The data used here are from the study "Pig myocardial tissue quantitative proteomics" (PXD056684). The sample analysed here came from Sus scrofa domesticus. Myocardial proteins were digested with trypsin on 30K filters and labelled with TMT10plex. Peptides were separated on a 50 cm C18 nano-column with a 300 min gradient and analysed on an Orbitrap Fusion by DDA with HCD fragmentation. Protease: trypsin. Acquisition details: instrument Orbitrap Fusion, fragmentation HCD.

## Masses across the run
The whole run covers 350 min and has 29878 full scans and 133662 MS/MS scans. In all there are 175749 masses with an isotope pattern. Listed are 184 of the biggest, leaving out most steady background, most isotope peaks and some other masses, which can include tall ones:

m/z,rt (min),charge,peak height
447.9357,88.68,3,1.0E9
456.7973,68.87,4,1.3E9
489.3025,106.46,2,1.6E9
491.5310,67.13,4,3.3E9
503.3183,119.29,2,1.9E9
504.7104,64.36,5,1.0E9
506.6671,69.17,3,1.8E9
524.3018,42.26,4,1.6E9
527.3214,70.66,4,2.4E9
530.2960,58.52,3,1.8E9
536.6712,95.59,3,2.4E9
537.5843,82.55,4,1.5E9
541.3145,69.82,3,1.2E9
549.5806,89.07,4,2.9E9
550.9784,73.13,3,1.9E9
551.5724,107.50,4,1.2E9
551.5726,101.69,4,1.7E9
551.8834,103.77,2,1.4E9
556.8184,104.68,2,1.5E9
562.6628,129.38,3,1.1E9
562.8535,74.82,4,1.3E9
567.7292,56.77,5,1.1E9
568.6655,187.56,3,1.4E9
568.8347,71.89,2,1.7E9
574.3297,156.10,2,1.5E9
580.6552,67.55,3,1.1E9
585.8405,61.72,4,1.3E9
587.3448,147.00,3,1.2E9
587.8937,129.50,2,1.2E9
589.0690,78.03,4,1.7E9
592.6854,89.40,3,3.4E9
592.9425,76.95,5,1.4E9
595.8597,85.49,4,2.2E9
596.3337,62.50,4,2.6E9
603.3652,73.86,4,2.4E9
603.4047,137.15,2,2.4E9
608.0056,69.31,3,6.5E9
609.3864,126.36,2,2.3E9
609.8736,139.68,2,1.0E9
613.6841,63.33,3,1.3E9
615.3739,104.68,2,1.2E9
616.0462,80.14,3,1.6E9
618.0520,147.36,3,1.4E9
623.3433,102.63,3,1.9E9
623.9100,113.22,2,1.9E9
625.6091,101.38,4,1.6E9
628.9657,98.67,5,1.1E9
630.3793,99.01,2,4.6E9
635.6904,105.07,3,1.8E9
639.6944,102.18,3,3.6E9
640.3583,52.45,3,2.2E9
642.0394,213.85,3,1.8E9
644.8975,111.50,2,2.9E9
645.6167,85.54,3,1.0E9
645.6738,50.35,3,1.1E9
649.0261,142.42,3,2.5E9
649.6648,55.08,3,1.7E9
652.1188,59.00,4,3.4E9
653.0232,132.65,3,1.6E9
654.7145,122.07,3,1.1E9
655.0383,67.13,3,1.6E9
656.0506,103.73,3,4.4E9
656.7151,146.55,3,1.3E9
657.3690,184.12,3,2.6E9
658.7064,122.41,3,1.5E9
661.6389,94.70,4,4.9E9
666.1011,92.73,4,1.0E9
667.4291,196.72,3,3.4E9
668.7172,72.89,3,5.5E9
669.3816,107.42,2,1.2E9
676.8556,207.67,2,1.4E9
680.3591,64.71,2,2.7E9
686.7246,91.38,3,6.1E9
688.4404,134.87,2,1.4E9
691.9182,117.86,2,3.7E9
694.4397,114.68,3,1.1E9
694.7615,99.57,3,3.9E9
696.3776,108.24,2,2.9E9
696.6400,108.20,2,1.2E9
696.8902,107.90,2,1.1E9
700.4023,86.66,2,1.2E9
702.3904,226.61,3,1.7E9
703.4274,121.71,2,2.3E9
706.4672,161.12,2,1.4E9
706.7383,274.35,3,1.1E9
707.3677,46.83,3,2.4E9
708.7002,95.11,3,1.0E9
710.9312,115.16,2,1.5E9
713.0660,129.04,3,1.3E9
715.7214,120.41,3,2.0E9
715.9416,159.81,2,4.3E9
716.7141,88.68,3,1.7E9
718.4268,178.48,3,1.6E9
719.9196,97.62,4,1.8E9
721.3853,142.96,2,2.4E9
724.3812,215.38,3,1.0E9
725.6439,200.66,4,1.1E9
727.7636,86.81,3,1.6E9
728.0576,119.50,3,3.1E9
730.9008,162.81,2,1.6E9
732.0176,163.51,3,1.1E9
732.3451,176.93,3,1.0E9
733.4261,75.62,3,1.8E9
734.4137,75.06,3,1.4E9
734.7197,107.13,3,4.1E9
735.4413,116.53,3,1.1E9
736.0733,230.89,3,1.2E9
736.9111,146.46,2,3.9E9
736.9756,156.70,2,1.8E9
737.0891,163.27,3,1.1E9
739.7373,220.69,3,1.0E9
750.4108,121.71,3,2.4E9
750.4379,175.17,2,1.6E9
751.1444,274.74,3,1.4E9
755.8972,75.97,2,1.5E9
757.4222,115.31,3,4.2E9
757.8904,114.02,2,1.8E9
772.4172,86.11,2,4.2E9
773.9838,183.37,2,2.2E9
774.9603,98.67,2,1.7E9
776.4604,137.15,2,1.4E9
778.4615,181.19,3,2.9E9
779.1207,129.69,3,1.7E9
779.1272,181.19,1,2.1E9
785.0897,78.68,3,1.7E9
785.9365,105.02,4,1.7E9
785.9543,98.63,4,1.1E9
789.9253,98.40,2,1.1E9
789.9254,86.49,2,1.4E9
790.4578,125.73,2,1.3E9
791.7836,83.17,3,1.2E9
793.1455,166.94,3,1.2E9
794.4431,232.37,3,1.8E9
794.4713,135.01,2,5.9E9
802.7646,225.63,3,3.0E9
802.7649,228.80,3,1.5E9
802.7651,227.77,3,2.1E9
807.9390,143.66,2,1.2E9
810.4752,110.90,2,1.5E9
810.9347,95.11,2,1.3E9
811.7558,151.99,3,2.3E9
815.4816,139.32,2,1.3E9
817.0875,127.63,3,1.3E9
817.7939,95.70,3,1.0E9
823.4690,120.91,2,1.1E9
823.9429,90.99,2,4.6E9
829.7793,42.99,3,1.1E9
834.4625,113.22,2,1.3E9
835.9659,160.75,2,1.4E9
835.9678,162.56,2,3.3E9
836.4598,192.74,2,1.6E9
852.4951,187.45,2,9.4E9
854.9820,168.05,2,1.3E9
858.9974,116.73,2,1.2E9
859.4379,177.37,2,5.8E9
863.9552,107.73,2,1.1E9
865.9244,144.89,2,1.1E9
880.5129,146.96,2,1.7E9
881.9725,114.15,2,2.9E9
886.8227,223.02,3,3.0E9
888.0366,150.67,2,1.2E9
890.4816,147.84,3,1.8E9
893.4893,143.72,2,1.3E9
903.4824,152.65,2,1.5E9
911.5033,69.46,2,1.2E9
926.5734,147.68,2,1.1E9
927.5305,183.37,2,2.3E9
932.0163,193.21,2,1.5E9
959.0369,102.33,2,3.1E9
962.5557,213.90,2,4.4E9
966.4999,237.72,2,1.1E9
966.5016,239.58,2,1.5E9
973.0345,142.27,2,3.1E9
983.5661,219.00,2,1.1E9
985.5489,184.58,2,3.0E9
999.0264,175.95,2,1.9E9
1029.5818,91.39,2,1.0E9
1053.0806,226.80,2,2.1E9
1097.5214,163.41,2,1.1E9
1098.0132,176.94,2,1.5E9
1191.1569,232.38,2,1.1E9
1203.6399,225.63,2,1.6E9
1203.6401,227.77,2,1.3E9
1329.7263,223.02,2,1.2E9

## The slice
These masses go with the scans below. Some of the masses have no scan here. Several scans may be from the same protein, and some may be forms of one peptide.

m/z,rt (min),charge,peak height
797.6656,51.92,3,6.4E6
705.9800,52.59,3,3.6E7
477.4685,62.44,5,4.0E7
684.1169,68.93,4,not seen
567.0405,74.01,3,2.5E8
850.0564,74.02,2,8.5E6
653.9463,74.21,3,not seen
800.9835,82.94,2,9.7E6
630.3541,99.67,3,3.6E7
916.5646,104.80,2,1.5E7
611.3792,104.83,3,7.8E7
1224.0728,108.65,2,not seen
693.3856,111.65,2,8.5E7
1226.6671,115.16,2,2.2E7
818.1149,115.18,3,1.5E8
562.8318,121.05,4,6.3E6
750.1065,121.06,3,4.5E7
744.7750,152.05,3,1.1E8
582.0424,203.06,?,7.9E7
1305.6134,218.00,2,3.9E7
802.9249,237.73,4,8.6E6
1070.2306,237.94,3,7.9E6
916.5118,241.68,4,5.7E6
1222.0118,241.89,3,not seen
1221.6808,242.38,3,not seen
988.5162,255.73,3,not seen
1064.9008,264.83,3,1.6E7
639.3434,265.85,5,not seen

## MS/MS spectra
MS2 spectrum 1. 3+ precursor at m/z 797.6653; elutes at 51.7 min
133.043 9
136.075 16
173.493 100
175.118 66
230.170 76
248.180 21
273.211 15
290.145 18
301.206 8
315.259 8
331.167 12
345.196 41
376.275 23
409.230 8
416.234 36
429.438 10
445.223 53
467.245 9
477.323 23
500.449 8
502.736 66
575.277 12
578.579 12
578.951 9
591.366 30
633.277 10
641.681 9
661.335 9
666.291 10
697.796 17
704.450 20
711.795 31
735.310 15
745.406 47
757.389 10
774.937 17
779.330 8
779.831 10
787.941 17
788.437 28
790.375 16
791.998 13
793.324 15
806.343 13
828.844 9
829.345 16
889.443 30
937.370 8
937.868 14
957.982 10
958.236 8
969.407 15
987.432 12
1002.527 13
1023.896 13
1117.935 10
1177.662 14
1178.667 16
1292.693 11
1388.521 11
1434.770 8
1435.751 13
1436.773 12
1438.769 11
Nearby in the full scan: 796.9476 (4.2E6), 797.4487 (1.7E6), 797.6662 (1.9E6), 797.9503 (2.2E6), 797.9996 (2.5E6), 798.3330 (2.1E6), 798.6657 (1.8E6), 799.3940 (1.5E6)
Candidate sequences: {"[+229.1629]-DC[+57.0215]RLDDEC[+57.0215]EYAC[+57.0215]GVEDR": "very strong"}
Source protein: Titin (A0A8D1CN76)
Fragment matches: C(cam) immonium 133.04, Y immonium 136.08, y1 175.12, tag ion 230.17, y2 290.15, b3^2+ 331.17, b1 345.20, b5^2+ 445.22, b6^2+ 502.74, y5 575.28, b9^2+ 711.80, y6 735.31, b4-NH3 757.39, b10^2+ 793.32, y7 806.34, b11^2+ 828.84, b11^2+ isotope 829.35, b5 889.44, b13^2+ 937.37, b13^2+ isotope 937.87, y8 969.41, b6-NH3 987.43, y16^2+ 1023.90
Probably co-isolated: [+229.1629]-ADGSTEVINTK[+229.1629]/2 at m/z 796.95, with y1 376.28, b2 416.23, y2 477.32, y3 591.37, b5 661.34, y4 704.45, b6 790.38, b8 1002.53, y9 1177.66, y10 1292.69

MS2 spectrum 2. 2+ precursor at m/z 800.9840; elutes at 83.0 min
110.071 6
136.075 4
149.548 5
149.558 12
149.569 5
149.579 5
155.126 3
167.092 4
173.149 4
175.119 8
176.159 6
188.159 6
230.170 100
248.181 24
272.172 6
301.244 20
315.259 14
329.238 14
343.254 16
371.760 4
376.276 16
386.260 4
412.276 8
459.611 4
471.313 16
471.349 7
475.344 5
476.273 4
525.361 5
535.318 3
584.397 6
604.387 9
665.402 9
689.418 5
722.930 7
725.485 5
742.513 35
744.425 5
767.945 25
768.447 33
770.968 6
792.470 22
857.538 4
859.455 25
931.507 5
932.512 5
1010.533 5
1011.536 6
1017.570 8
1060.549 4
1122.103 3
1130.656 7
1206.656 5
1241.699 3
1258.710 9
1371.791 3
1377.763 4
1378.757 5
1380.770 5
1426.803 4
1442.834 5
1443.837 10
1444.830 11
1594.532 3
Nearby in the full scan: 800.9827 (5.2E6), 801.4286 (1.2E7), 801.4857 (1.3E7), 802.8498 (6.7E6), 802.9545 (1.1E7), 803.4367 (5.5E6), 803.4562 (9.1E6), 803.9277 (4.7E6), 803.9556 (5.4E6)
Candidate sequences: {"[+229.1629]-LQIC[+57.0215]DIK[+229.1629]PR": "very strong"}
Source protein: Titin (A0A8D1CN76)
Fragment matches: y1 175.12, tag ion 230.17, y2 272.17, a1 315.26, b1 343.25, y4^2+ 371.76, b2 471.31, b3 584.40, b7^2+ 665.40, y4-NH3 725.49, y4 742.51, b4 744.43, p-NH3^2+ 792.47, y5 857.54, b5 859.46, y6 1017.57, y7 1130.66, y8 1258.71

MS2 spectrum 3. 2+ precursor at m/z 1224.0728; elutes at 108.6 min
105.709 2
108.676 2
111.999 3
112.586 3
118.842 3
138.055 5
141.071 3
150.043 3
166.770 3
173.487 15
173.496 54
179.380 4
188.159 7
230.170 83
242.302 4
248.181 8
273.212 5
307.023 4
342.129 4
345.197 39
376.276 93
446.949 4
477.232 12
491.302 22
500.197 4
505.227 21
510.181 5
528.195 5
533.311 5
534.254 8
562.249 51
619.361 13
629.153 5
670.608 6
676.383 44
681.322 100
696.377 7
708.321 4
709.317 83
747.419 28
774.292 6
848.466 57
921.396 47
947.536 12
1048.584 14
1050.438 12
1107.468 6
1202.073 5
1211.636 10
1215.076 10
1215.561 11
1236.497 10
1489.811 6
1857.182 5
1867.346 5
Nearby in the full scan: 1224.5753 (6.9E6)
Candidate sequences: {"[+229.1629]-DC[+57.0215]GFPDEGEYTVTAGQDK[+229.1629]": "very strong"}
Source protein: Titin (A0A8D1CN76)
Fragment matches: tag ion 230.17, internal PDE 342.13, b1 345.20, y1 376.28, a2 477.23, y2 491.30, b2 505.23, internal PDEGE 528.20, a3 534.25, b3 562.25, y3 619.36, y4 676.38, a4 681.32, b4 709.32, y5 747.42, y6 848.47, b6 921.40, y7 947.54, y8 1048.58, b7 1050.44, b8 1107.47, y9 1211.64, p-H2O^2+ 1215.08, p-NH3^2+ 1215.56, b9 1236.50

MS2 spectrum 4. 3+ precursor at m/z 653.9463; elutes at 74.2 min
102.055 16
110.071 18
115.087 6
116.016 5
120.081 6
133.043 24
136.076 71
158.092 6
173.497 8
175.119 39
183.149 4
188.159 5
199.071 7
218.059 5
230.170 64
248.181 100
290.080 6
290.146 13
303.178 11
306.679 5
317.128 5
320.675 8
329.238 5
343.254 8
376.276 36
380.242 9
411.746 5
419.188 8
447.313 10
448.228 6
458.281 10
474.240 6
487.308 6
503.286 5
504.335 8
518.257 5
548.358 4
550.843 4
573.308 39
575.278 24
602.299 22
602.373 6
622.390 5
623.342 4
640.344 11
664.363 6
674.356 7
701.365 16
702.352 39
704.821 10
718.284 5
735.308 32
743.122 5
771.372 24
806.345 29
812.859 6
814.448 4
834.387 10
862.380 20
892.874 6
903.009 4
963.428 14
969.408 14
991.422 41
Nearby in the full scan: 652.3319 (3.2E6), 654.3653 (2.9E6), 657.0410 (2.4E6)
Relative to scan 1, the neutral mass is about 431.16 Da lighter. Recurring here: scan 1's y1, y2, y5, y6, y7 and y8. Shifted by that mass: that scan's b5 to 458.28 (b2 here).
Candidate sequences: {"[+229.1629]-LDDEC[+57.0215]EYAC[+57.0215]GVEDR": "very strong"}
Source protein: Titin (A0A8D1CN76)
Fragment matches: E immonium 102.06, C(cam) immonium 133.04, Y immonium 136.08, y1-NH3 158.09, y1 175.12, internal C[+57.0215]G 218.06, tag ion 230.17, internal EC[+57.0215] 290.08, y2 290.15, internal C[+57.0215]GV 317.13, b1 343.25, y3 419.19, b2 458.28, y4 518.26, b3 573.31, y5 575.28, a4 674.36, b4 702.35, y6-NH3 718.28, y6 735.31, y7 806.35, a5 834.39, b5 862.38, a6 963.43, y8 969.41, b6 991.42

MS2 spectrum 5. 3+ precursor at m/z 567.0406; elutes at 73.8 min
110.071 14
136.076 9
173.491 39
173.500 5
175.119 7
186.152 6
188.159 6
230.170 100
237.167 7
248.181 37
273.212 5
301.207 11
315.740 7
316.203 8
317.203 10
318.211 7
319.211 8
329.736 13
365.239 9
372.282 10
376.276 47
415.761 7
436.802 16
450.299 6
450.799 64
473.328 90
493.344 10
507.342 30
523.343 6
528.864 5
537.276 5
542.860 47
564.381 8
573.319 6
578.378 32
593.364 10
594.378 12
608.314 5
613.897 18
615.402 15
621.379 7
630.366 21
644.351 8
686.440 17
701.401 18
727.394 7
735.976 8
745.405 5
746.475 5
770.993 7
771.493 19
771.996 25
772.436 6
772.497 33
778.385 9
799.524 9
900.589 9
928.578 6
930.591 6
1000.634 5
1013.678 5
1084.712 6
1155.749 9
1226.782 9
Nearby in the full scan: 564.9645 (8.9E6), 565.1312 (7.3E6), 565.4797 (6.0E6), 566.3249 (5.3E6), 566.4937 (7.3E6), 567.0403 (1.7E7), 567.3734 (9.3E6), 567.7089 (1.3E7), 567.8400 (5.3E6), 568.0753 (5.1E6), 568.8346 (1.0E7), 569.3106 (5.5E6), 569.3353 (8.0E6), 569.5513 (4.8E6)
Candidate sequences: {"[+229.1629]-AK[+229.1629]LELAAAPK[+229.1629]": "very strong"}
Source protein: Titin (A0A8D1CN76)
Fragment matches: tag ion 230.17, y2^2+ 237.17, a1 273.21, b1 301.21, b2^2+ 329.74, y1 376.28, b4^2+ 450.80, y2 473.33, b5^2+ 507.34, b6^2+ 542.86, b7^2+ 578.38, b8^2+ 613.90, y4 615.40, y5 686.44, y6 799.52, b4 900.59, b5 1013.68, b6 1084.71, b7 1155.75, b8 1226.78

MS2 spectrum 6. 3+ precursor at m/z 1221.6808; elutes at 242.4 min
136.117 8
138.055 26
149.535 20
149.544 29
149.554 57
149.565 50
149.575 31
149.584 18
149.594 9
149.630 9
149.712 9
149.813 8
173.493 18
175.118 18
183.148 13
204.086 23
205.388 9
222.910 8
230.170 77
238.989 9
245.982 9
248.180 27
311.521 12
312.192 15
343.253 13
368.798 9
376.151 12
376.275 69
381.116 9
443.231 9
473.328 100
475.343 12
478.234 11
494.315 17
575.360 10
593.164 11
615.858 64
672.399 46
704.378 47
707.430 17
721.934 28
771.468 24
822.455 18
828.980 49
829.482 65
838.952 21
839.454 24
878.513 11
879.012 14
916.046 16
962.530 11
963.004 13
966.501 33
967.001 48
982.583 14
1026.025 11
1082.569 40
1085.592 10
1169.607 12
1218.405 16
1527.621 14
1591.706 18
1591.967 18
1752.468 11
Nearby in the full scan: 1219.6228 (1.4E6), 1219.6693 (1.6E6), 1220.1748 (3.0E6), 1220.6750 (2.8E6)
Candidate sequences: {"[+229.1629]-IK[+229.1629]TADQDLVVDVGQPLTMVVPYDAYPK[+229.1629]": "very strong"}
Source protein: Titin (A0A8D1CN76)
Fragment matches: tag ion 230.17, internal PLT 312.19, b1 343.25, internal PYD 376.15, y1 376.28, internal PLTM 443.23, y2 473.33, b5^2+ 494.32, b7^2+ 615.86, b8^2+ 672.40, y4 707.43, b9^2+ 721.93, b10^2+ 771.47, y5 822.46, b11^2+ 828.98, b11^2+ isotope 829.48, b12^2+ 878.51, b12^2+ isotope 879.01, y7 1082.57

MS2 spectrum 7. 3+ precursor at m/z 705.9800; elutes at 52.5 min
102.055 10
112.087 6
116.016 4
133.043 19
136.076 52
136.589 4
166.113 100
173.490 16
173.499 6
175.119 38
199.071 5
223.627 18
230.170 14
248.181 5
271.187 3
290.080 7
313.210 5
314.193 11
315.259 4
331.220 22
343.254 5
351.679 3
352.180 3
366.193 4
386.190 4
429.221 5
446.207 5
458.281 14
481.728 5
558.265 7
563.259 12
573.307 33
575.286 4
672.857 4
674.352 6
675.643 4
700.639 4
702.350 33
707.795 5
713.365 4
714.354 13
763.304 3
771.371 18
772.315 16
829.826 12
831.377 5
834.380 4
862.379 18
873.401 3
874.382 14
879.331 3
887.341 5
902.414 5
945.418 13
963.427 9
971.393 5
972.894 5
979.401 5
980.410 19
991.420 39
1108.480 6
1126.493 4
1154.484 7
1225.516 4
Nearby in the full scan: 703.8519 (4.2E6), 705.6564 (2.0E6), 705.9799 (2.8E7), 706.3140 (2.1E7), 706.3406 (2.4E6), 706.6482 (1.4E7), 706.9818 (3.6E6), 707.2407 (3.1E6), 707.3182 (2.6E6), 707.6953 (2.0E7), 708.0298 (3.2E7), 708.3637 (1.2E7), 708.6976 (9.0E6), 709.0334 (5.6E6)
Compared with scan 4, the neutral mass is about 156.10 Da heavier. The peaks in common include scan 4's b1, b2, b3, b4, b5, b6 and y1. Shifted by that mass: that scan's y3 to 575.29 (y4 here), y4 to 674.35 (y5 here).
Candidate sequences: {"[+229.1629]-LDDEC[+57.0215]EYAC[+57.0215]GVEDRR": "very strong"}
Source protein: Titin (A0A8D1CN76)
Fragment matches: E immonium 102.06, R-NH3 immonium 112.09, C(cam) immonium 133.04, Y immonium 136.08, y2^2+ 166.11, y1 175.12, y3^2+ 223.63, tag ion 230.17, internal EC[+57.0215] 290.08, y2-H2O 313.21, y2-NH3 314.19, a1 315.26, y2 331.22, b1 343.25, y6^2+ 366.19, y3-NH3 429.22, y7^2+ 446.21, b2 458.28, y8^2+ 481.73, y4-NH3 558.27, y9^2+ 563.26, b3 573.31, y4 575.29, y5 674.35, b4 702.35, y11^2+ 707.80, y6-H2O 713.37, y6-NH3 714.35, y12-H2O^2+ 763.30, y12^2+ 772.32, y13^2+ 829.83, a5 834.38, b5 862.38, y7-H2O 873.40, y7-NH3 874.38, y14^2+ 887.34, y8-NH3 945.42, a6 963.43, b6 991.42, y9-NH3 1108.48, a7 1126.49, b7 1154.48, b8 1225.52

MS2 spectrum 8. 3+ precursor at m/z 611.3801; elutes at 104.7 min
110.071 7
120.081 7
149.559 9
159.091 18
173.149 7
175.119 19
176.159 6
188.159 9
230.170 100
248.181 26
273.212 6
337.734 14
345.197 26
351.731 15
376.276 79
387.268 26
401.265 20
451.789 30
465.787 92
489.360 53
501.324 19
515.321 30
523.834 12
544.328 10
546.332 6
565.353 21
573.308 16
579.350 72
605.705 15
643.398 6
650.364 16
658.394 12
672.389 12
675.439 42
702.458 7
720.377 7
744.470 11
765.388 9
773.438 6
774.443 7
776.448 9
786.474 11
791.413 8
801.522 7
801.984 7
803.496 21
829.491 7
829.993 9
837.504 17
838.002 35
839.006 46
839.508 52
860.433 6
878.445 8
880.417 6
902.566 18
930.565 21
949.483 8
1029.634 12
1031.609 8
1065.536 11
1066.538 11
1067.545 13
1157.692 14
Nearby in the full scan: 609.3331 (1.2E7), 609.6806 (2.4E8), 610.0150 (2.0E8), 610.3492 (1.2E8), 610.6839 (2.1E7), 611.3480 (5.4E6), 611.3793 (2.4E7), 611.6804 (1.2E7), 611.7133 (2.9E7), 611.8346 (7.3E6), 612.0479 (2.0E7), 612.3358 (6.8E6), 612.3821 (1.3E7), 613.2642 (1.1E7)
Candidate sequences: {"[+229.1629]-DK[+229.1629]VEVQWLK[+229.1629]": "very strong"}
Source protein: Titin (A0A8D1CN76)
Fragment matches: W immonium 159.09, tag ion 230.17, b1 345.20, b2^2+ 351.73, y1 376.28, b3^2+ 401.27, y5^2+ 451.79, b4^2+ 465.79, y2 489.36, b5^2+ 515.32, b6^2+ 579.35, p-NH3^3+ 605.71, b7^2+ 672.39, y3 675.44, b2 702.46, y8^2+ 744.47, y4-NH3 786.47, b3 801.52, y4 803.50, y5 902.57, b4 930.57, b5 1029.63, y6 1031.61, b6 1157.69

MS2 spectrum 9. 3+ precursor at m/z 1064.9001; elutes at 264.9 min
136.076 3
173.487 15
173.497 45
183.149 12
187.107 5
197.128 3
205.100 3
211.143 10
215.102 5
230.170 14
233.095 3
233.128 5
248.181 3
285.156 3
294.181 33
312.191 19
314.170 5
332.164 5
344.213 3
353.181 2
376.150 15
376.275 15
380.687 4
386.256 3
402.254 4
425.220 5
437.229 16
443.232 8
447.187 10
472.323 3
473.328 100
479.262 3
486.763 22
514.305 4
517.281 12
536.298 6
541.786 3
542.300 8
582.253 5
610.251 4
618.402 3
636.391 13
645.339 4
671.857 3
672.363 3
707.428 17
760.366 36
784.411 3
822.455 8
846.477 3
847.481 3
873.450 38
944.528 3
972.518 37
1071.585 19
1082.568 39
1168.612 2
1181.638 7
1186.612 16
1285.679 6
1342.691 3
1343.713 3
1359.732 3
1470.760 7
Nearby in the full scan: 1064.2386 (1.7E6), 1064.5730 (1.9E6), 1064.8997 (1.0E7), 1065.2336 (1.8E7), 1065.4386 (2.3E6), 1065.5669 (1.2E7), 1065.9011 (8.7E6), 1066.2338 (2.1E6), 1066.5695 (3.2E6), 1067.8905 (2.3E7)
Compared with scan 6, the neutral mass is about 470.34 Da lighter. The peaks in common include that scan's y1, y2, y4, y5 and y7.
Candidate sequences: {"[+229.1629]-TADQDLVVDVGQPLTMVVPYDAYPK[+229.1629]": "very strong"}
Source protein: Titin (A0A8D1CN76)
Fragment matches: Y immonium 136.08, internal PL-CO 183.15, internal VD-CO 187.11, internal VP 197.13, internal TM-CO 205.10, internal PL 211.14, internal VD 215.10, tag ion 230.17, internal TM 233.10, internal VGQ 285.16, internal PLT-H2O 294.18, internal PLT 312.19, internal VVD 314.17, internal TMV 332.16, internal PYD 376.15, y1 376.28, b2 402.25, internal PLTM 443.23, internal PYDA 447.19, y2 473.33, b3 517.28, y7^2+ 541.79, internal PLTMV 542.30, internal PYDAY 610.25, y3 636.39, b4 645.34, y4 707.43, b5 760.37, y5 822.46, b6 873.45, a7 944.53, b7 972.52, b8 1071.59, y7 1082.57, b9-H2O 1168.61, y8 1181.64, b9 1186.61, b10 1285.68, b11 1342.69, b12 1470.76

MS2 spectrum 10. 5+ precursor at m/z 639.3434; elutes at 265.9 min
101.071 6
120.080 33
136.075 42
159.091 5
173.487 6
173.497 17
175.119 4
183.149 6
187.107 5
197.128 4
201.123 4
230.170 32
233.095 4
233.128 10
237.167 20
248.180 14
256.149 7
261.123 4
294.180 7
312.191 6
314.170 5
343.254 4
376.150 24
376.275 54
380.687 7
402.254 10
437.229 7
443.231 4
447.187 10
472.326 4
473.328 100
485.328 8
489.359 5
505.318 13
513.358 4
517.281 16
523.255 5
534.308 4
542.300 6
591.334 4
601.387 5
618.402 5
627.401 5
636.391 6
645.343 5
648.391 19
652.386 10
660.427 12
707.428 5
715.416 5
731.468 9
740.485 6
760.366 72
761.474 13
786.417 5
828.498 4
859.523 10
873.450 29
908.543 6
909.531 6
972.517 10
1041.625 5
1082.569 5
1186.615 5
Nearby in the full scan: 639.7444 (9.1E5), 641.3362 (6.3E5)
Same neutral mass as scan 9, at another charge. The peaks in common include that scan's b6, b7, b9, y1, y2, y3, y4 and y7.
Candidate sequences: {"[+229.1629]-TADQDLVVDVGQPLTMVVPYDAYPK[+229.1629]": "very strong"}
Source protein: Titin (A0A8D1CN76)
Fragment matches: Q immonium 101.07, Y immonium 136.08, internal VP 197.13, tag ion 230.17, internal TM 233.10, internal PY-CO 233.13, y2^2+ 237.17, internal PY 261.12, internal PLT-H2O 294.18, internal PLT 312.19, internal VVD 314.17, internal PYD 376.15, y1 376.28, b2 402.25, internal PLTM 443.23, internal PYDA 447.19, y2 473.33, b3 517.28, internal PLTMV 542.30, y3 636.39, b4 645.34, y4 707.43, b5 760.37, b6 873.45, b7 972.52, y7 1082.57, b9 1186.62

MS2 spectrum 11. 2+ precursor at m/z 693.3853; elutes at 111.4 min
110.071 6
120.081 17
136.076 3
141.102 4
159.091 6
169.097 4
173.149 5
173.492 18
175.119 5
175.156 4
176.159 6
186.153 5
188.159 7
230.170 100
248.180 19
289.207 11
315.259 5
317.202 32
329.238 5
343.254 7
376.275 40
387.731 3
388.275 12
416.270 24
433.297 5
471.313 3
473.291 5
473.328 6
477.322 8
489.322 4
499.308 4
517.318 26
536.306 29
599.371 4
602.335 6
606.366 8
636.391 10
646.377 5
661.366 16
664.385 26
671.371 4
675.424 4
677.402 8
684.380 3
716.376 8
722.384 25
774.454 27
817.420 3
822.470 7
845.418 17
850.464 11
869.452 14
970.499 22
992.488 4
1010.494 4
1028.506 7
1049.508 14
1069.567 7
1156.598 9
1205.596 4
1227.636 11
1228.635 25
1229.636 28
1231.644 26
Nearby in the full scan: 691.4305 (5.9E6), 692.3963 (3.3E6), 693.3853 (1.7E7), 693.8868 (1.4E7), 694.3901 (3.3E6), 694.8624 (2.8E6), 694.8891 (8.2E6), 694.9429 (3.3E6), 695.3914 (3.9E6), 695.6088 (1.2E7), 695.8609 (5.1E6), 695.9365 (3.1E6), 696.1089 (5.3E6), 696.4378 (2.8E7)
Candidate sequences: {"[+229.1629]-SVTFWC[+57.0215]K[+229.1629]": "very strong"}
Source protein: Titin (A0A8D1CN76)
Fragment matches: F immonium 120.08, W immonium 159.09, tag ion 230.17, a1 289.21, b1 317.20, y1 376.28, a2 388.28, b2 416.27, a3 489.32, b3-H2O 499.31, b3 517.32, y2 536.31, a4 636.39, b4-H2O 646.38, b4 664.39, p-H2O^2+ 684.38, y3 722.38, a5 822.47, b5 850.46, y4 869.45, y5 970.50, b6-H2O 992.49, b6 1010.49, y6 1069.57
Probably co-isolated: [+229.1629]-VSGENEFGVGVPAETK[+229.1629]/3 at m/z 693.38, with b3 473.29, y2 477.32, b4 602.34, y3 606.37, y4 677.40, b5 716.38, y5 774.45, b6 845.42, b8 1049.51, b10 1205.60

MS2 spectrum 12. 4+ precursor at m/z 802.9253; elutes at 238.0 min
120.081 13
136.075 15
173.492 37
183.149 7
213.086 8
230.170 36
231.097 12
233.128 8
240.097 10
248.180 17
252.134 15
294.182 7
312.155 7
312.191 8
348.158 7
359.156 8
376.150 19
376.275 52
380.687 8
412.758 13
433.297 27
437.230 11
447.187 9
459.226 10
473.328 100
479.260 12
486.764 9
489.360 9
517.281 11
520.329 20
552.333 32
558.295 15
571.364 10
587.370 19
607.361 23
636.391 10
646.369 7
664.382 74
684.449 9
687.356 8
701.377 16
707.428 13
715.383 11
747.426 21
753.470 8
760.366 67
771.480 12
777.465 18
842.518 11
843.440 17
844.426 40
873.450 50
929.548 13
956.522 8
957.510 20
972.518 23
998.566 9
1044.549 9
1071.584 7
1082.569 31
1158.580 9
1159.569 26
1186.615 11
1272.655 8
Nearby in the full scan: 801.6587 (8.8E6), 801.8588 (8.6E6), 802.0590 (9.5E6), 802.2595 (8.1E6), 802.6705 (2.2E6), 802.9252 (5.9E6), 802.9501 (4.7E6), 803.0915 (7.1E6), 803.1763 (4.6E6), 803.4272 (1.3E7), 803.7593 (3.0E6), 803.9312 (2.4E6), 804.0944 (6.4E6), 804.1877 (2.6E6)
Compared with scan 10, this peptide measures about 15.99 Da heavier. Recurring here: scan 10's b6, b7, b9, y1, y2, y3, y4 and y7.
Candidate sequences: {"[+229.1629]-TADQDLVVDVGQPLTM[+15.9949]VVPYDAYPK[+229.1629]": "strong"}
Source protein: Titin (A0A8D1CN76)
Fragment matches: Y immonium 136.08, tag ion 230.17, internal PLT-H2O 294.18, internal PLT 312.19, internal TM[+15.9949]V 348.16, internal PYD 376.15, y1 376.28, internal PYDA 447.19, internal PLTM[+15.9949] 459.23, y2 473.33, b3 517.28, internal PLTM[+15.9949]V 558.30, y3 636.39, y4 707.43, b5 760.37, b6 873.45, b7 972.52, b8 1071.58, y7 1082.57, b9 1186.62

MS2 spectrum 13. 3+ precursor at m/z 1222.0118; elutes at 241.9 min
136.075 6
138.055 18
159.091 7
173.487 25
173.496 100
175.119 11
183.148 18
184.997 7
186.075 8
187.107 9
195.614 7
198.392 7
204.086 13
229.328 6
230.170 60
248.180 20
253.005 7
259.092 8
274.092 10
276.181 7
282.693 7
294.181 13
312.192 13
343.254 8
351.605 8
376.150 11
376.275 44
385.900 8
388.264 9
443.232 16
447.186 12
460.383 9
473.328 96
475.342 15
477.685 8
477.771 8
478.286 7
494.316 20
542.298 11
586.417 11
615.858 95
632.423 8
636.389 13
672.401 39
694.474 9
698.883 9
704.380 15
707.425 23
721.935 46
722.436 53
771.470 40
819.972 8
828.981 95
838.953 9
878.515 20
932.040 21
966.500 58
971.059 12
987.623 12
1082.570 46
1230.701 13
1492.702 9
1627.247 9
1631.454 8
Candidate sequences: {"[+229.1629]-IK[+229.1629]TADQDLVVDVGQPLTMVVPYDAYPK[+229.1629] with an M+1 precursor": "very strong"}
Source protein: Titin (A0A8D1CN76)
Fragment matches: Y immonium 136.08, tag ion 230.17, internal PLT-H2O 294.18, internal PLT 312.19, b1 343.25, internal PYD 376.15, y1 376.28, internal PLTM 443.23, internal PYDA 447.19, y2 473.33, b5^2+ 494.32, internal PLTMV 542.30, b7^2+ 615.86, y3 636.39, b8^2+ 672.40, y4 707.43, b9^2+ 721.94, b9^2+ isotope 722.44, b10^2+ 771.47, b11-H2O^2+ 819.97, b11^2+ 828.98, b12^2+ 878.52, b14^2+ 971.06, b5 987.62, y7 1082.57, b7 1230.70

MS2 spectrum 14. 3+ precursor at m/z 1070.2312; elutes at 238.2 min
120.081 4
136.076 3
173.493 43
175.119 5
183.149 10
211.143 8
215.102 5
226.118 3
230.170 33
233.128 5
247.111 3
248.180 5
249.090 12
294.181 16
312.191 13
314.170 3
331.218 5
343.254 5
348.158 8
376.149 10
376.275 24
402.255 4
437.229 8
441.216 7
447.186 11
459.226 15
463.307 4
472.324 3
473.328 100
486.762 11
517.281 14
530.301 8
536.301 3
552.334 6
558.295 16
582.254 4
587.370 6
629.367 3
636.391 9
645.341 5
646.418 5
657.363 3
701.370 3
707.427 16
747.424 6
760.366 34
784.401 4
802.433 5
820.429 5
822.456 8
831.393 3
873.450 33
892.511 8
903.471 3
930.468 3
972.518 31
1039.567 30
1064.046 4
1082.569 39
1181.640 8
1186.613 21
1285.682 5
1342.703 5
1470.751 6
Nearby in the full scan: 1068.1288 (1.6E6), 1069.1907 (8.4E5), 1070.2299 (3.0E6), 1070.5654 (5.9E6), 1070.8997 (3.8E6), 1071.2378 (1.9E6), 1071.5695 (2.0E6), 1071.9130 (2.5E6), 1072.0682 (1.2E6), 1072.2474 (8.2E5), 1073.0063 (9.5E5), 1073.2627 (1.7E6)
The same neutral mass as scan 12, in a different charge state and at about the same time. Shared peaks include that scan's b6, b7, b9, y1, y2, y3, y4 and y7.
Candidate sequences: {"[+229.1629]-TADQDLVVDVGQPLTM[+15.9949]VVPYDAYPK[+229.1629]": "very strong"}
Source protein: Titin (A0A8D1CN76)
Fragment matches: Y immonium 136.08, internal PL-CO 183.15, internal PL 211.14, internal VD 215.10, internal QP 226.12, tag ion 230.17, internal M[+15.9949]V 247.11, internal TM[+15.9949] 249.09, internal PLT-H2O 294.18, internal PLT 312.19, internal VVD 314.17, b1 331.22, internal TM[+15.9949]V 348.16, internal PYD 376.15, y1 376.28, b2 402.26, internal PYDA 447.19, internal PLTM[+15.9949] 459.23, y2 473.33, b3 517.28, internal PLTM[+15.9949]V 558.30, y3 636.39, b4 645.34, internal PLTM[+15.9949]VV 657.36, y4 707.43, b5 760.37, y5 822.46, b6 873.45, b7 972.52, y7 1082.57, y8 1181.64, b9 1186.61, b10 1285.68, b11 1342.70, b12 1470.75

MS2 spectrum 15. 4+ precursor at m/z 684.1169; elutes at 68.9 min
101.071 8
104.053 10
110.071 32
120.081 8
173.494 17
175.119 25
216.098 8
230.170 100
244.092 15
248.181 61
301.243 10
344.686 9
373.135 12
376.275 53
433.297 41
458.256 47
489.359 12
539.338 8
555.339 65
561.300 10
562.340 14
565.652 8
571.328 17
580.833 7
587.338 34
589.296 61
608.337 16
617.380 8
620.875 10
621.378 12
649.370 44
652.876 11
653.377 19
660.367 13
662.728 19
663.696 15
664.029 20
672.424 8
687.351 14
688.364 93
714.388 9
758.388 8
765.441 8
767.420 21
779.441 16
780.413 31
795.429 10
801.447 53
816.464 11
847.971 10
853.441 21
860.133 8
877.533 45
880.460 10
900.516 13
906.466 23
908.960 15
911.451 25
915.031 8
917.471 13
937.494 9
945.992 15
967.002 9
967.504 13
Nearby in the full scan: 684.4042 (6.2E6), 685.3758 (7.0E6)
Candidate sequences: {"[+229.1629]-NNMVIVQGDK[+229.1629]HQMMSEGK[+229.1629]": "very strong"}
Source protein: Titin (A0A8D1CN76)
Fragment matches: Q immonium 101.07, M immonium 104.05, H immonium 110.07, tag ion 230.17, y1 376.28, y2 433.30, b2 458.26, a3 561.30, y3 562.34, b11^3+ 565.65, b3 589.30, b12^3+ 608.34, y4 649.37, a4 660.37, b4 688.36, y9^2+ 767.42, b10^2+ 779.44, y5 780.41, b5 801.45, b11^2+ 847.97, y11^2+ 853.44, b6 900.52, y12-NH3^2+ 908.96, y6 911.45, y12^2+ 917.47, y13^2+ 967.00, y13^2+ isotope 967.50

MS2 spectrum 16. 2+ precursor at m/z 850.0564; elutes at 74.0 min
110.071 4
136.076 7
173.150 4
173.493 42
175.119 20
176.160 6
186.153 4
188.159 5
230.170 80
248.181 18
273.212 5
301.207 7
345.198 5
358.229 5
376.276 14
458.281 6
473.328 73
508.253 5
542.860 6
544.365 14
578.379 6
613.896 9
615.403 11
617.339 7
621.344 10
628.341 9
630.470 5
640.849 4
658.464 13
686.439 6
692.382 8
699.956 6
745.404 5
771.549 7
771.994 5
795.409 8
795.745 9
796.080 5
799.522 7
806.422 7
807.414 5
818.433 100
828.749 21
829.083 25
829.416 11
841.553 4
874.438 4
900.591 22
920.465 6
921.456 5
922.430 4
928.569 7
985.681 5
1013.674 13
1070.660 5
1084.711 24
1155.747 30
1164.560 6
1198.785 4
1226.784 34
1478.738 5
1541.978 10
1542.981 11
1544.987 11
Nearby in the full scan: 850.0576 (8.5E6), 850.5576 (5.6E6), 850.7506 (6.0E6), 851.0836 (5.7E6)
Same neutral mass as scan 5, at another charge and at about the same time. Recurring here: scan 5's b7^2+, b8, b8^2+, y1, y2, y4, y5 and y6.
Candidate sequences: {"[+229.1629]-AK[+229.1629]LELAAAPK[+229.1629]": "very strong"}
Source protein: Titin (A0A8D1CN76)
Fragment matches: tag ion 230.17, a1 273.21, b1 301.21, y1 376.28, y2 473.33, b6^2+ 542.86, y3 544.37, b7^2+ 578.38, b8^2+ 613.90, y4 615.40, a2 630.47, b2 658.46, y5 686.44, y9^2+ 699.96, b3 771.55, y6 799.52, b4 900.59, y7 928.57, a5 985.68, b5 1013.67, b6 1084.71, b7 1155.75, a8 1198.79, b8 1226.78

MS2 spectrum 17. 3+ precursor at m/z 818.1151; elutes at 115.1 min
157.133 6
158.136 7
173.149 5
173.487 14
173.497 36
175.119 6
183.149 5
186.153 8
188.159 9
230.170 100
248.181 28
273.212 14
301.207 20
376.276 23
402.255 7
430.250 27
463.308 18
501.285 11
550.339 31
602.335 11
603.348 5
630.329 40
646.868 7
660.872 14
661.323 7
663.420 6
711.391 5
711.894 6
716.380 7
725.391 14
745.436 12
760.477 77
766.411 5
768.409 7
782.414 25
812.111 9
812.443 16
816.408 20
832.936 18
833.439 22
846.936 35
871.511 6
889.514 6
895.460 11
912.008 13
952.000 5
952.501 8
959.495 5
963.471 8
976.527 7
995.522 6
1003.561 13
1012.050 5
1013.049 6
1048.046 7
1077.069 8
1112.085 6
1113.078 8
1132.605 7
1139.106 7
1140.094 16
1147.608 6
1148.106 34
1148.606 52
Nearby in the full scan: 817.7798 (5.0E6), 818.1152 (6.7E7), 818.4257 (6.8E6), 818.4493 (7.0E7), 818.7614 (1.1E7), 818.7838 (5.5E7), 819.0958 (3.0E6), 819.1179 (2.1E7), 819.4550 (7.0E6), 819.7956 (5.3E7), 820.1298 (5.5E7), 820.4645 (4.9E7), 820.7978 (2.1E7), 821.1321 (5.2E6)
Candidate sequences: {"[+229.1629]-AEAEWFK[+229.1629]ENEPLSSK[+229.1629]": "very strong"}
Source protein: Titin (A0A8D1CN76)
Fragment matches: tag ion 230.17, a1 273.21, b1 301.21, y1 376.28, a2 402.26, b2 430.25, y2 463.31, b3 501.29, y3 550.34, a4 602.34, b4 630.33, b7^2+ 660.87, y4 663.42, b8-H2O^2+ 716.38, b8^2+ 725.39, y9^2+ 745.44, y5 760.48, b9^2+ 782.41, p-H2O^3+ 812.11, p-NH3^3+ 812.44, b5 816.41, b10^2+ 846.94, y6-H2O 871.51, y6 889.51, b11^2+ 895.46, y11^2+ 912.01, b12^2+ 952.00, b12^2+ isotope 952.50, b6 963.47, y12^2+ 976.53, b13^2+ 995.52, y7 1003.56, y13^2+ 1012.05, y8 1132.61

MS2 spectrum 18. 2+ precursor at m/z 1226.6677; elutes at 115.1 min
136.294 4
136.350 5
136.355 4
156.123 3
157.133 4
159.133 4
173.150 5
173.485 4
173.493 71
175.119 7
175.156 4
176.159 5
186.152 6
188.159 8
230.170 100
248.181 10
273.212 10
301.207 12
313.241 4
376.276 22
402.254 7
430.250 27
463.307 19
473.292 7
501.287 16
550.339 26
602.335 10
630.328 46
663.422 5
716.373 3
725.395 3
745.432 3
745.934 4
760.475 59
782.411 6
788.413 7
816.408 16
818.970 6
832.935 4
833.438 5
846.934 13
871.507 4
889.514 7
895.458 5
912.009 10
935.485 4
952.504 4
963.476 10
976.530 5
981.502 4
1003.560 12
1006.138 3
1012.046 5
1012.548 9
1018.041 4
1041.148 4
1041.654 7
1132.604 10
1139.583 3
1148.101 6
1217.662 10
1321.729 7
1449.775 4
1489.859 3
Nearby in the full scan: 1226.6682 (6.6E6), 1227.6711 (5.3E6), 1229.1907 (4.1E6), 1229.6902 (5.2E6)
Same neutral mass as scan 17, in a different charge state and at about the same time. Recurring here: scan 17's y5, y6, y7, y8, y9^2+, y11^2+, y12^2+ and y13^2+.
Candidate sequences: {"[+229.1629]-AEAEWFK[+229.1629]ENEPLSSK[+229.1629]": "very strong"}
Source protein: Titin (A0A8D1CN76)
Fragment matches: tag ion 230.17, a1 273.21, b1 301.21, y1 376.28, a2 402.25, b2 430.25, y2 463.31, a3 473.29, b3 501.29, y3 550.34, a4 602.34, b4 630.33, y4 663.42, b8^2+ 725.40, y9^2+ 745.43, y9^2+ isotope 745.93, y5 760.48, b9^2+ 782.41, a5 788.41, b5 816.41, y10^2+ 818.97, b10^2+ 846.93, y6-H2O 871.51, y6 889.51, b11^2+ 895.46, y11^2+ 912.01, a6 935.49, b6 963.48, y12^2+ 976.53, y7 1003.56, y13^2+ 1012.05, y13^2+ isotope 1012.55, y8 1132.60, p-H2O^2+ 1217.66, b8 1449.78, y9 1489.86

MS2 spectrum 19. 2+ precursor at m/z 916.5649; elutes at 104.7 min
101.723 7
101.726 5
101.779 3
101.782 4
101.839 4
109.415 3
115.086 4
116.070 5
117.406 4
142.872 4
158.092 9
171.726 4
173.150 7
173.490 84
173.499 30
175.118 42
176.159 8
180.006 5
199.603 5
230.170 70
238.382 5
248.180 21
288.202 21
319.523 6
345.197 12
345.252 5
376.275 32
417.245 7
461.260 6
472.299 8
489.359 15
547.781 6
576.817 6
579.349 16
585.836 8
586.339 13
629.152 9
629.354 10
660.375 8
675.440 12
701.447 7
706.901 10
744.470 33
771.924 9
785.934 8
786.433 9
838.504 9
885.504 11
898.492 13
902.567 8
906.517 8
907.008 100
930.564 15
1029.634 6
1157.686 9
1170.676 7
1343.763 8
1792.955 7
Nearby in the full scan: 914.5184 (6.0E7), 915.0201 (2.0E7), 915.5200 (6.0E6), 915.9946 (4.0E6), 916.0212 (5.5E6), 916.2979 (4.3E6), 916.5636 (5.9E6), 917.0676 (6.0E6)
The same neutral mass as scan 8, at another charge and at about the same time. Shared peaks include that scan's b5, b6, b6^2+, y1, y2, y3, y5 and y8^2+.
Candidate sequences: {"[+229.1629]-DK[+229.1629]VEVQWLK[+229.1629]": "very strong"}
Source protein: Titin (A0A8D1CN76)
Fragment matches: tag ion 230.17, b1 345.20, y1 376.28, y2 489.36, b6^2+ 579.35, y3 675.44, y8^2+ 744.47, y5 902.57, b4 930.56, b5 1029.63, b6 1157.69, b7 1343.76

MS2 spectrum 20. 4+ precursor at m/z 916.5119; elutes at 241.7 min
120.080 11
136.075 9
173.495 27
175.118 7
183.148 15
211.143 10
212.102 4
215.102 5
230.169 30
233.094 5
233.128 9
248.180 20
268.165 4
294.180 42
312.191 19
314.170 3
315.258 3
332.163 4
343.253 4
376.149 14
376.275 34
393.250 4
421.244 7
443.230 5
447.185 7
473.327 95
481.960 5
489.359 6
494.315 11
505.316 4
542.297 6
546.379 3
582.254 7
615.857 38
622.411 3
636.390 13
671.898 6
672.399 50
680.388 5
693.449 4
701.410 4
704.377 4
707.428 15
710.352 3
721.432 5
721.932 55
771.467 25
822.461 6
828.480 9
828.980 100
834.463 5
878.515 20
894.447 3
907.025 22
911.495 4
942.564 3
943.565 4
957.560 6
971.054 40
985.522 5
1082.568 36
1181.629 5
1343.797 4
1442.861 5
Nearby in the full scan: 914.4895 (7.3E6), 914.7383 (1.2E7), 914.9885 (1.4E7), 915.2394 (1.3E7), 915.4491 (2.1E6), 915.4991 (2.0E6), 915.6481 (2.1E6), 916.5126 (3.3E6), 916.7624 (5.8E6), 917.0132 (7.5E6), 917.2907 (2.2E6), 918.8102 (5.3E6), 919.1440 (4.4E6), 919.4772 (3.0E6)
The same neutral mass as scan 6, at another charge. The peaks in common include that scan's b10^2+, b11^2+, b12^2+, y1, y2, y4, y5 and y7.
Candidate sequences: {"[+229.1629]-IK[+229.1629]TADQDLVVDVGQPLTMVVPYDAYPK[+229.1629]": "very strong"}
Source protein: Titin (A0A8D1CN76)
Fragment matches: Y immonium 136.08, internal PL-CO 183.15, internal PL 211.14, internal VD 215.10, tag ion 230.17, internal TM 233.09, internal PLT-H2O 294.18, internal PLT 312.19, internal VVD 314.17, a1 315.26, internal TMV 332.16, b1 343.25, internal PYD 376.15, y1 376.28, internal PLTM 443.23, internal PYDA 447.19, y2 473.33, b5^2+ 494.32, internal PLTMV 542.30, b7^2+ 615.86, y3 636.39, b8^2+ 672.40, y4 707.43, b9^2+ 721.93, b10^2+ 771.47, y5 822.46, b11^2+ 828.98, b12^2+ 878.52, b13^2+ 907.03, b14^2+ 971.05, y6 985.52, y7 1082.57, y8 1181.63, b8 1343.80, b9 1442.86

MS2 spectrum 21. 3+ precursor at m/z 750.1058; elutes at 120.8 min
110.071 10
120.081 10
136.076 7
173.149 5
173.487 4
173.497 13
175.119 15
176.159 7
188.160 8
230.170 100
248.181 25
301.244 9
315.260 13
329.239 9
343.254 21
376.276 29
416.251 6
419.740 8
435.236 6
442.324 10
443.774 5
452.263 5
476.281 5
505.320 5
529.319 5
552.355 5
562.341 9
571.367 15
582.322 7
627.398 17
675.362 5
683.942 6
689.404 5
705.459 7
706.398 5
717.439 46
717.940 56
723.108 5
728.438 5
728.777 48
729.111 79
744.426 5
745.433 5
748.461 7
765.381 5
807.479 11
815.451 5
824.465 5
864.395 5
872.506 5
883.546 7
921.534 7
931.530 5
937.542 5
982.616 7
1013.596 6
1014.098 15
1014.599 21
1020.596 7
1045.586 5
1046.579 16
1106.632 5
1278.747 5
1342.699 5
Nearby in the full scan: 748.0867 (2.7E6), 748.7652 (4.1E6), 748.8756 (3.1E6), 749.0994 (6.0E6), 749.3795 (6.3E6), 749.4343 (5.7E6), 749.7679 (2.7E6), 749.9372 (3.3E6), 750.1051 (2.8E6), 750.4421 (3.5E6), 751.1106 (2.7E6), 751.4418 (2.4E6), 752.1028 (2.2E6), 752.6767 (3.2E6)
Candidate sequences: {"[+229.1629]-IVEPLK[+229.1629]DIETM[+15.9949]EK[+229.1629]": "very strong"}
Source protein: Titin (A0A8D1CN76)
Fragment matches: tag ion 230.17, a1 315.26, b1 343.25, y1 376.28, b2 442.32, y2 505.32, b3 571.37, b7^2+ 627.40, b8^2+ 683.94, y4-CH4SO 689.40, p-CH4SO^3+ 728.78, p-CH4SO^3+ isotope 729.11, b9^2+ 748.46, b11^2+ 872.51, y6-CH4SO 931.53

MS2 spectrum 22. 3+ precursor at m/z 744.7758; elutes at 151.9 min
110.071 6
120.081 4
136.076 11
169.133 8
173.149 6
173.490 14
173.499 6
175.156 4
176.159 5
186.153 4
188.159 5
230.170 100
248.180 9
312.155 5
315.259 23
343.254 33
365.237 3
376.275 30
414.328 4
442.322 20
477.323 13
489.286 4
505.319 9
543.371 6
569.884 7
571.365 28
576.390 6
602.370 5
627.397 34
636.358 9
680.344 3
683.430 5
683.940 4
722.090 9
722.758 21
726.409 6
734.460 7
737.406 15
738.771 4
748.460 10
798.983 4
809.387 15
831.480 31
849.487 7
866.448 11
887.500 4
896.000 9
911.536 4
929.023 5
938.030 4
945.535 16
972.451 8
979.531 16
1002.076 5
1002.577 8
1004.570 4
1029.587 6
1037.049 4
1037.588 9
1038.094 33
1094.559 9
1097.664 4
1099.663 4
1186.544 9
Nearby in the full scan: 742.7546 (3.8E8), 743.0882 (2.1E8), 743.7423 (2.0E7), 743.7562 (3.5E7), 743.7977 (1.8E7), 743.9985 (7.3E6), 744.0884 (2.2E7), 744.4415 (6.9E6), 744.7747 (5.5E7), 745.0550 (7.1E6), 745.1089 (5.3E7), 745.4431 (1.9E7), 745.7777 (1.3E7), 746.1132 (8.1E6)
Against scan 21, the neutral mass is about 15.99 Da lighter. The peaks in common include scan 21's b1, b2, b3, b7^2+, b8^2+, b9^2+, y1 and y2.
Candidate sequences: {"[+229.1629]-IVEPLK[+229.1629]DIETMEK[+229.1629]": "very strong"}
Source protein: Titin (A0A8D1CN76)
Fragment matches: tag ion 230.17, a1 315.26, b1 343.25, y1 376.28, a2 414.33, b2 442.32, y2 505.32, a3 543.37, b6^2+ 569.88, b3 571.37, b7^2+ 627.40, y3 636.36, internal PLK[+229.1629]D 683.43, b8^2+ 683.94, y8^2+ 726.41, y4 737.41, p-H2O^3+ 738.77, b9^2+ 748.46, b10^2+ 798.98, y10^2+ 831.48, y5 866.45, y11^2+ 896.00, b12^2+ 929.02, y12^2+ 945.54, y6 979.53, y7 1094.56

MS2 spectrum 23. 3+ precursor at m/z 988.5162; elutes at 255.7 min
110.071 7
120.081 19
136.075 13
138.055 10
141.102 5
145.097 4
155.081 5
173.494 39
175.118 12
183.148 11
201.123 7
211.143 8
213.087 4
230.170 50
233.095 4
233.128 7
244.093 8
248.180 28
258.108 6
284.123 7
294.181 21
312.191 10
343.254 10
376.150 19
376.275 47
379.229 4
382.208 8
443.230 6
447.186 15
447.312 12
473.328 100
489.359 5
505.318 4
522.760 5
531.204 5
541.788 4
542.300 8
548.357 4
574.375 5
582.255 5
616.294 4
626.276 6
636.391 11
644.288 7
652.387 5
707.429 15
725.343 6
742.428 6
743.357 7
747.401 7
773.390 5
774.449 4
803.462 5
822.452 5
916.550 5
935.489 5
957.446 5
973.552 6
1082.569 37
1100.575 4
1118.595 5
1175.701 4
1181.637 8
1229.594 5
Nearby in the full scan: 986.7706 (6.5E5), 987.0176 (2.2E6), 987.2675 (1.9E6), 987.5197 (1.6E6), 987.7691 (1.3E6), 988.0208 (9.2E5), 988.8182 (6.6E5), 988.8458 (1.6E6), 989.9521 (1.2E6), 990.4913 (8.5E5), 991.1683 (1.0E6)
Compared with scan 9, this peptide measures about 229.15 Da lighter. Recurring here: scan 9's y1, y2, y3, y4, y5, y7, y7^2+ and y8. Moved by the same mass: scan 9's b5 to 531.20, b6 to 644.29, b7 to 743.36, b9 to 957.45.
Candidate sequences: {"TADQDLVVDVGQPLTMVVPYDAYPK[+229.1629]": "strong"}
Source protein: Titin (A0A8D1CN76)
Fragment matches: Y immonium 136.08, a2 145.10, b2-H2O 155.08, tag ion 230.17, internal PLT-H2O 294.18, internal PLT 312.19, internal PYD 376.15, y1 376.28, internal VGQP 382.21, internal PLTM 443.23, internal PYDA 447.19, y2 473.33, b5 531.20, y7^2+ 541.79, internal PLTMV 542.30, a6 616.29, b6-H2O 626.28, y3 636.39, b6 644.29, y4 707.43, b7-H2O 725.34, b7 743.36, y5 822.45, b9 957.45, y7 1082.57, y8 1181.64

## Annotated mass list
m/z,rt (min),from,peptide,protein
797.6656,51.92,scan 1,[+229.1629]-DC[+57.0215]RLDDEC[+57.0215]EYAC[+57.0215]GVEDR,Titin (A0A8D1CN76)
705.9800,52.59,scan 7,[+229.1629]-LDDEC[+57.0215]EYAC[+57.0215]GVEDRR,Titin (A0A8D1CN76)
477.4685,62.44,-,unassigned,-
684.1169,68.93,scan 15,[+229.1629]-NNMVIVQGDK[+229.1629]HQMMSEGK[+229.1629],Titin (A0A8D1CN76)
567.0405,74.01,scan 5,[+229.1629]-AK[+229.1629]LELAAAPK[+229.1629],Titin (A0A8D1CN76)
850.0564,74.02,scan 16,[+229.1629]-AK[+229.1629]LELAAAPK[+229.1629],Titin (A0A8D1CN76)
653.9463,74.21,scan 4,[+229.1629]-LDDEC[+57.0215]EYAC[+57.0215]GVEDR,Titin (A0A8D1CN76)
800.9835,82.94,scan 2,[+229.1629]-LQIC[+57.0215]DIK[+229.1629]PR,Titin (A0A8D1CN76)
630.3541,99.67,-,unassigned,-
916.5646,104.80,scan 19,[+229.1629]-DK[+229.1629]VEVQWLK[+229.1629],Titin (A0A8D1CN76)
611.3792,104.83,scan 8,[+229.1629]-DK[+229.1629]VEVQWLK[+229.1629],Titin (A0A8D1CN76)
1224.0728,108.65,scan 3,[+229.1629]-DC[+57.0215]GFPDEGEYTVTAGQDK[+229.1629],Titin (A0A8D1CN76)
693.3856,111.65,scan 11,[+229.1629]-SVTFWC[+57.0215]K[+229.1629],Titin (A0A8D1CN76)
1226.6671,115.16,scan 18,[+229.1629]-AEAEWFK[+229.1629]ENEPLSSK[+229.1629],Titin (A0A8D1CN76)
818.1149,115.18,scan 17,[+229.1629]-AEAEWFK[+229.1629]ENEPLSSK[+229.1629],Titin (A0A8D1CN76)
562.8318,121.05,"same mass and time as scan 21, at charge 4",[+229.1629]-IVEPLK[+229.1629]DIETM[+15.9949]EK[+229.1629],Titin (A0A8D1CN76)
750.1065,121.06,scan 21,[+229.1629]-IVEPLK[+229.1629]DIETM[+15.9949]EK[+229.1629],Titin (A0A8D1CN76)
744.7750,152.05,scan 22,[+229.1629]-IVEPLK[+229.1629]DIETMEK[+229.1629],Titin (A0A8D1CN76)
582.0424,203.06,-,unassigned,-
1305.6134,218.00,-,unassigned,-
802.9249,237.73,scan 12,[+229.1629]-TADQDLVVDVGQPLTM[+15.9949]VVPYDAYPK[+229.1629],Titin (A0A8D1CN76)
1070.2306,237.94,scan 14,[+229.1629]-TADQDLVVDVGQPLTM[+15.9949]VVPYDAYPK[+229.1629],Titin (A0A8D1CN76)
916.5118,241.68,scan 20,[+229.1629]-IK[+229.1629]TADQDLVVDVGQPLTMVVPYDAYPK[+229.1629],Titin (A0A8D1CN76)
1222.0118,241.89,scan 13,[+229.1629]-IK[+229.1629]TADQDLVVDVGQPLTMVVPYDAYPK[+229.1629] with an M+1 precursor,Titin (A0A8D1CN76)
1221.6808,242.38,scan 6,[+229.1629]-IK[+229.1629]TADQDLVVDVGQPLTMVVPYDAYPK[+229.1629],Titin (A0A8D1CN76)
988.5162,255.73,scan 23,TADQDLVVDVGQPLTMVVPYDAYPK[+229.1629],Titin (A0A8D1CN76)
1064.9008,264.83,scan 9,[+229.1629]-TADQDLVVDVGQPLTMVVPYDAYPK[+229.1629],Titin (A0A8D1CN76)
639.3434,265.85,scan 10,[+229.1629]-TADQDLVVDVGQPLTMVVPYDAYPK[+229.1629],Titin (A0A8D1CN76)

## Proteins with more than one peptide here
- Scans 1, 2, 3, 4, 5, 6, 7, 8, 9, 10, 11, 12, 13, 14, 15, 16, 17, 18, 19, 20, 21, 22 and 23: 13 peptides of Titin (A0A8D1CN76). These scans cover residues 6333-6345, 6347-6353, 6391-6408, 6480-6497, 6535-6561, 6565-6573 and 6589-6640 of its 27023 residues.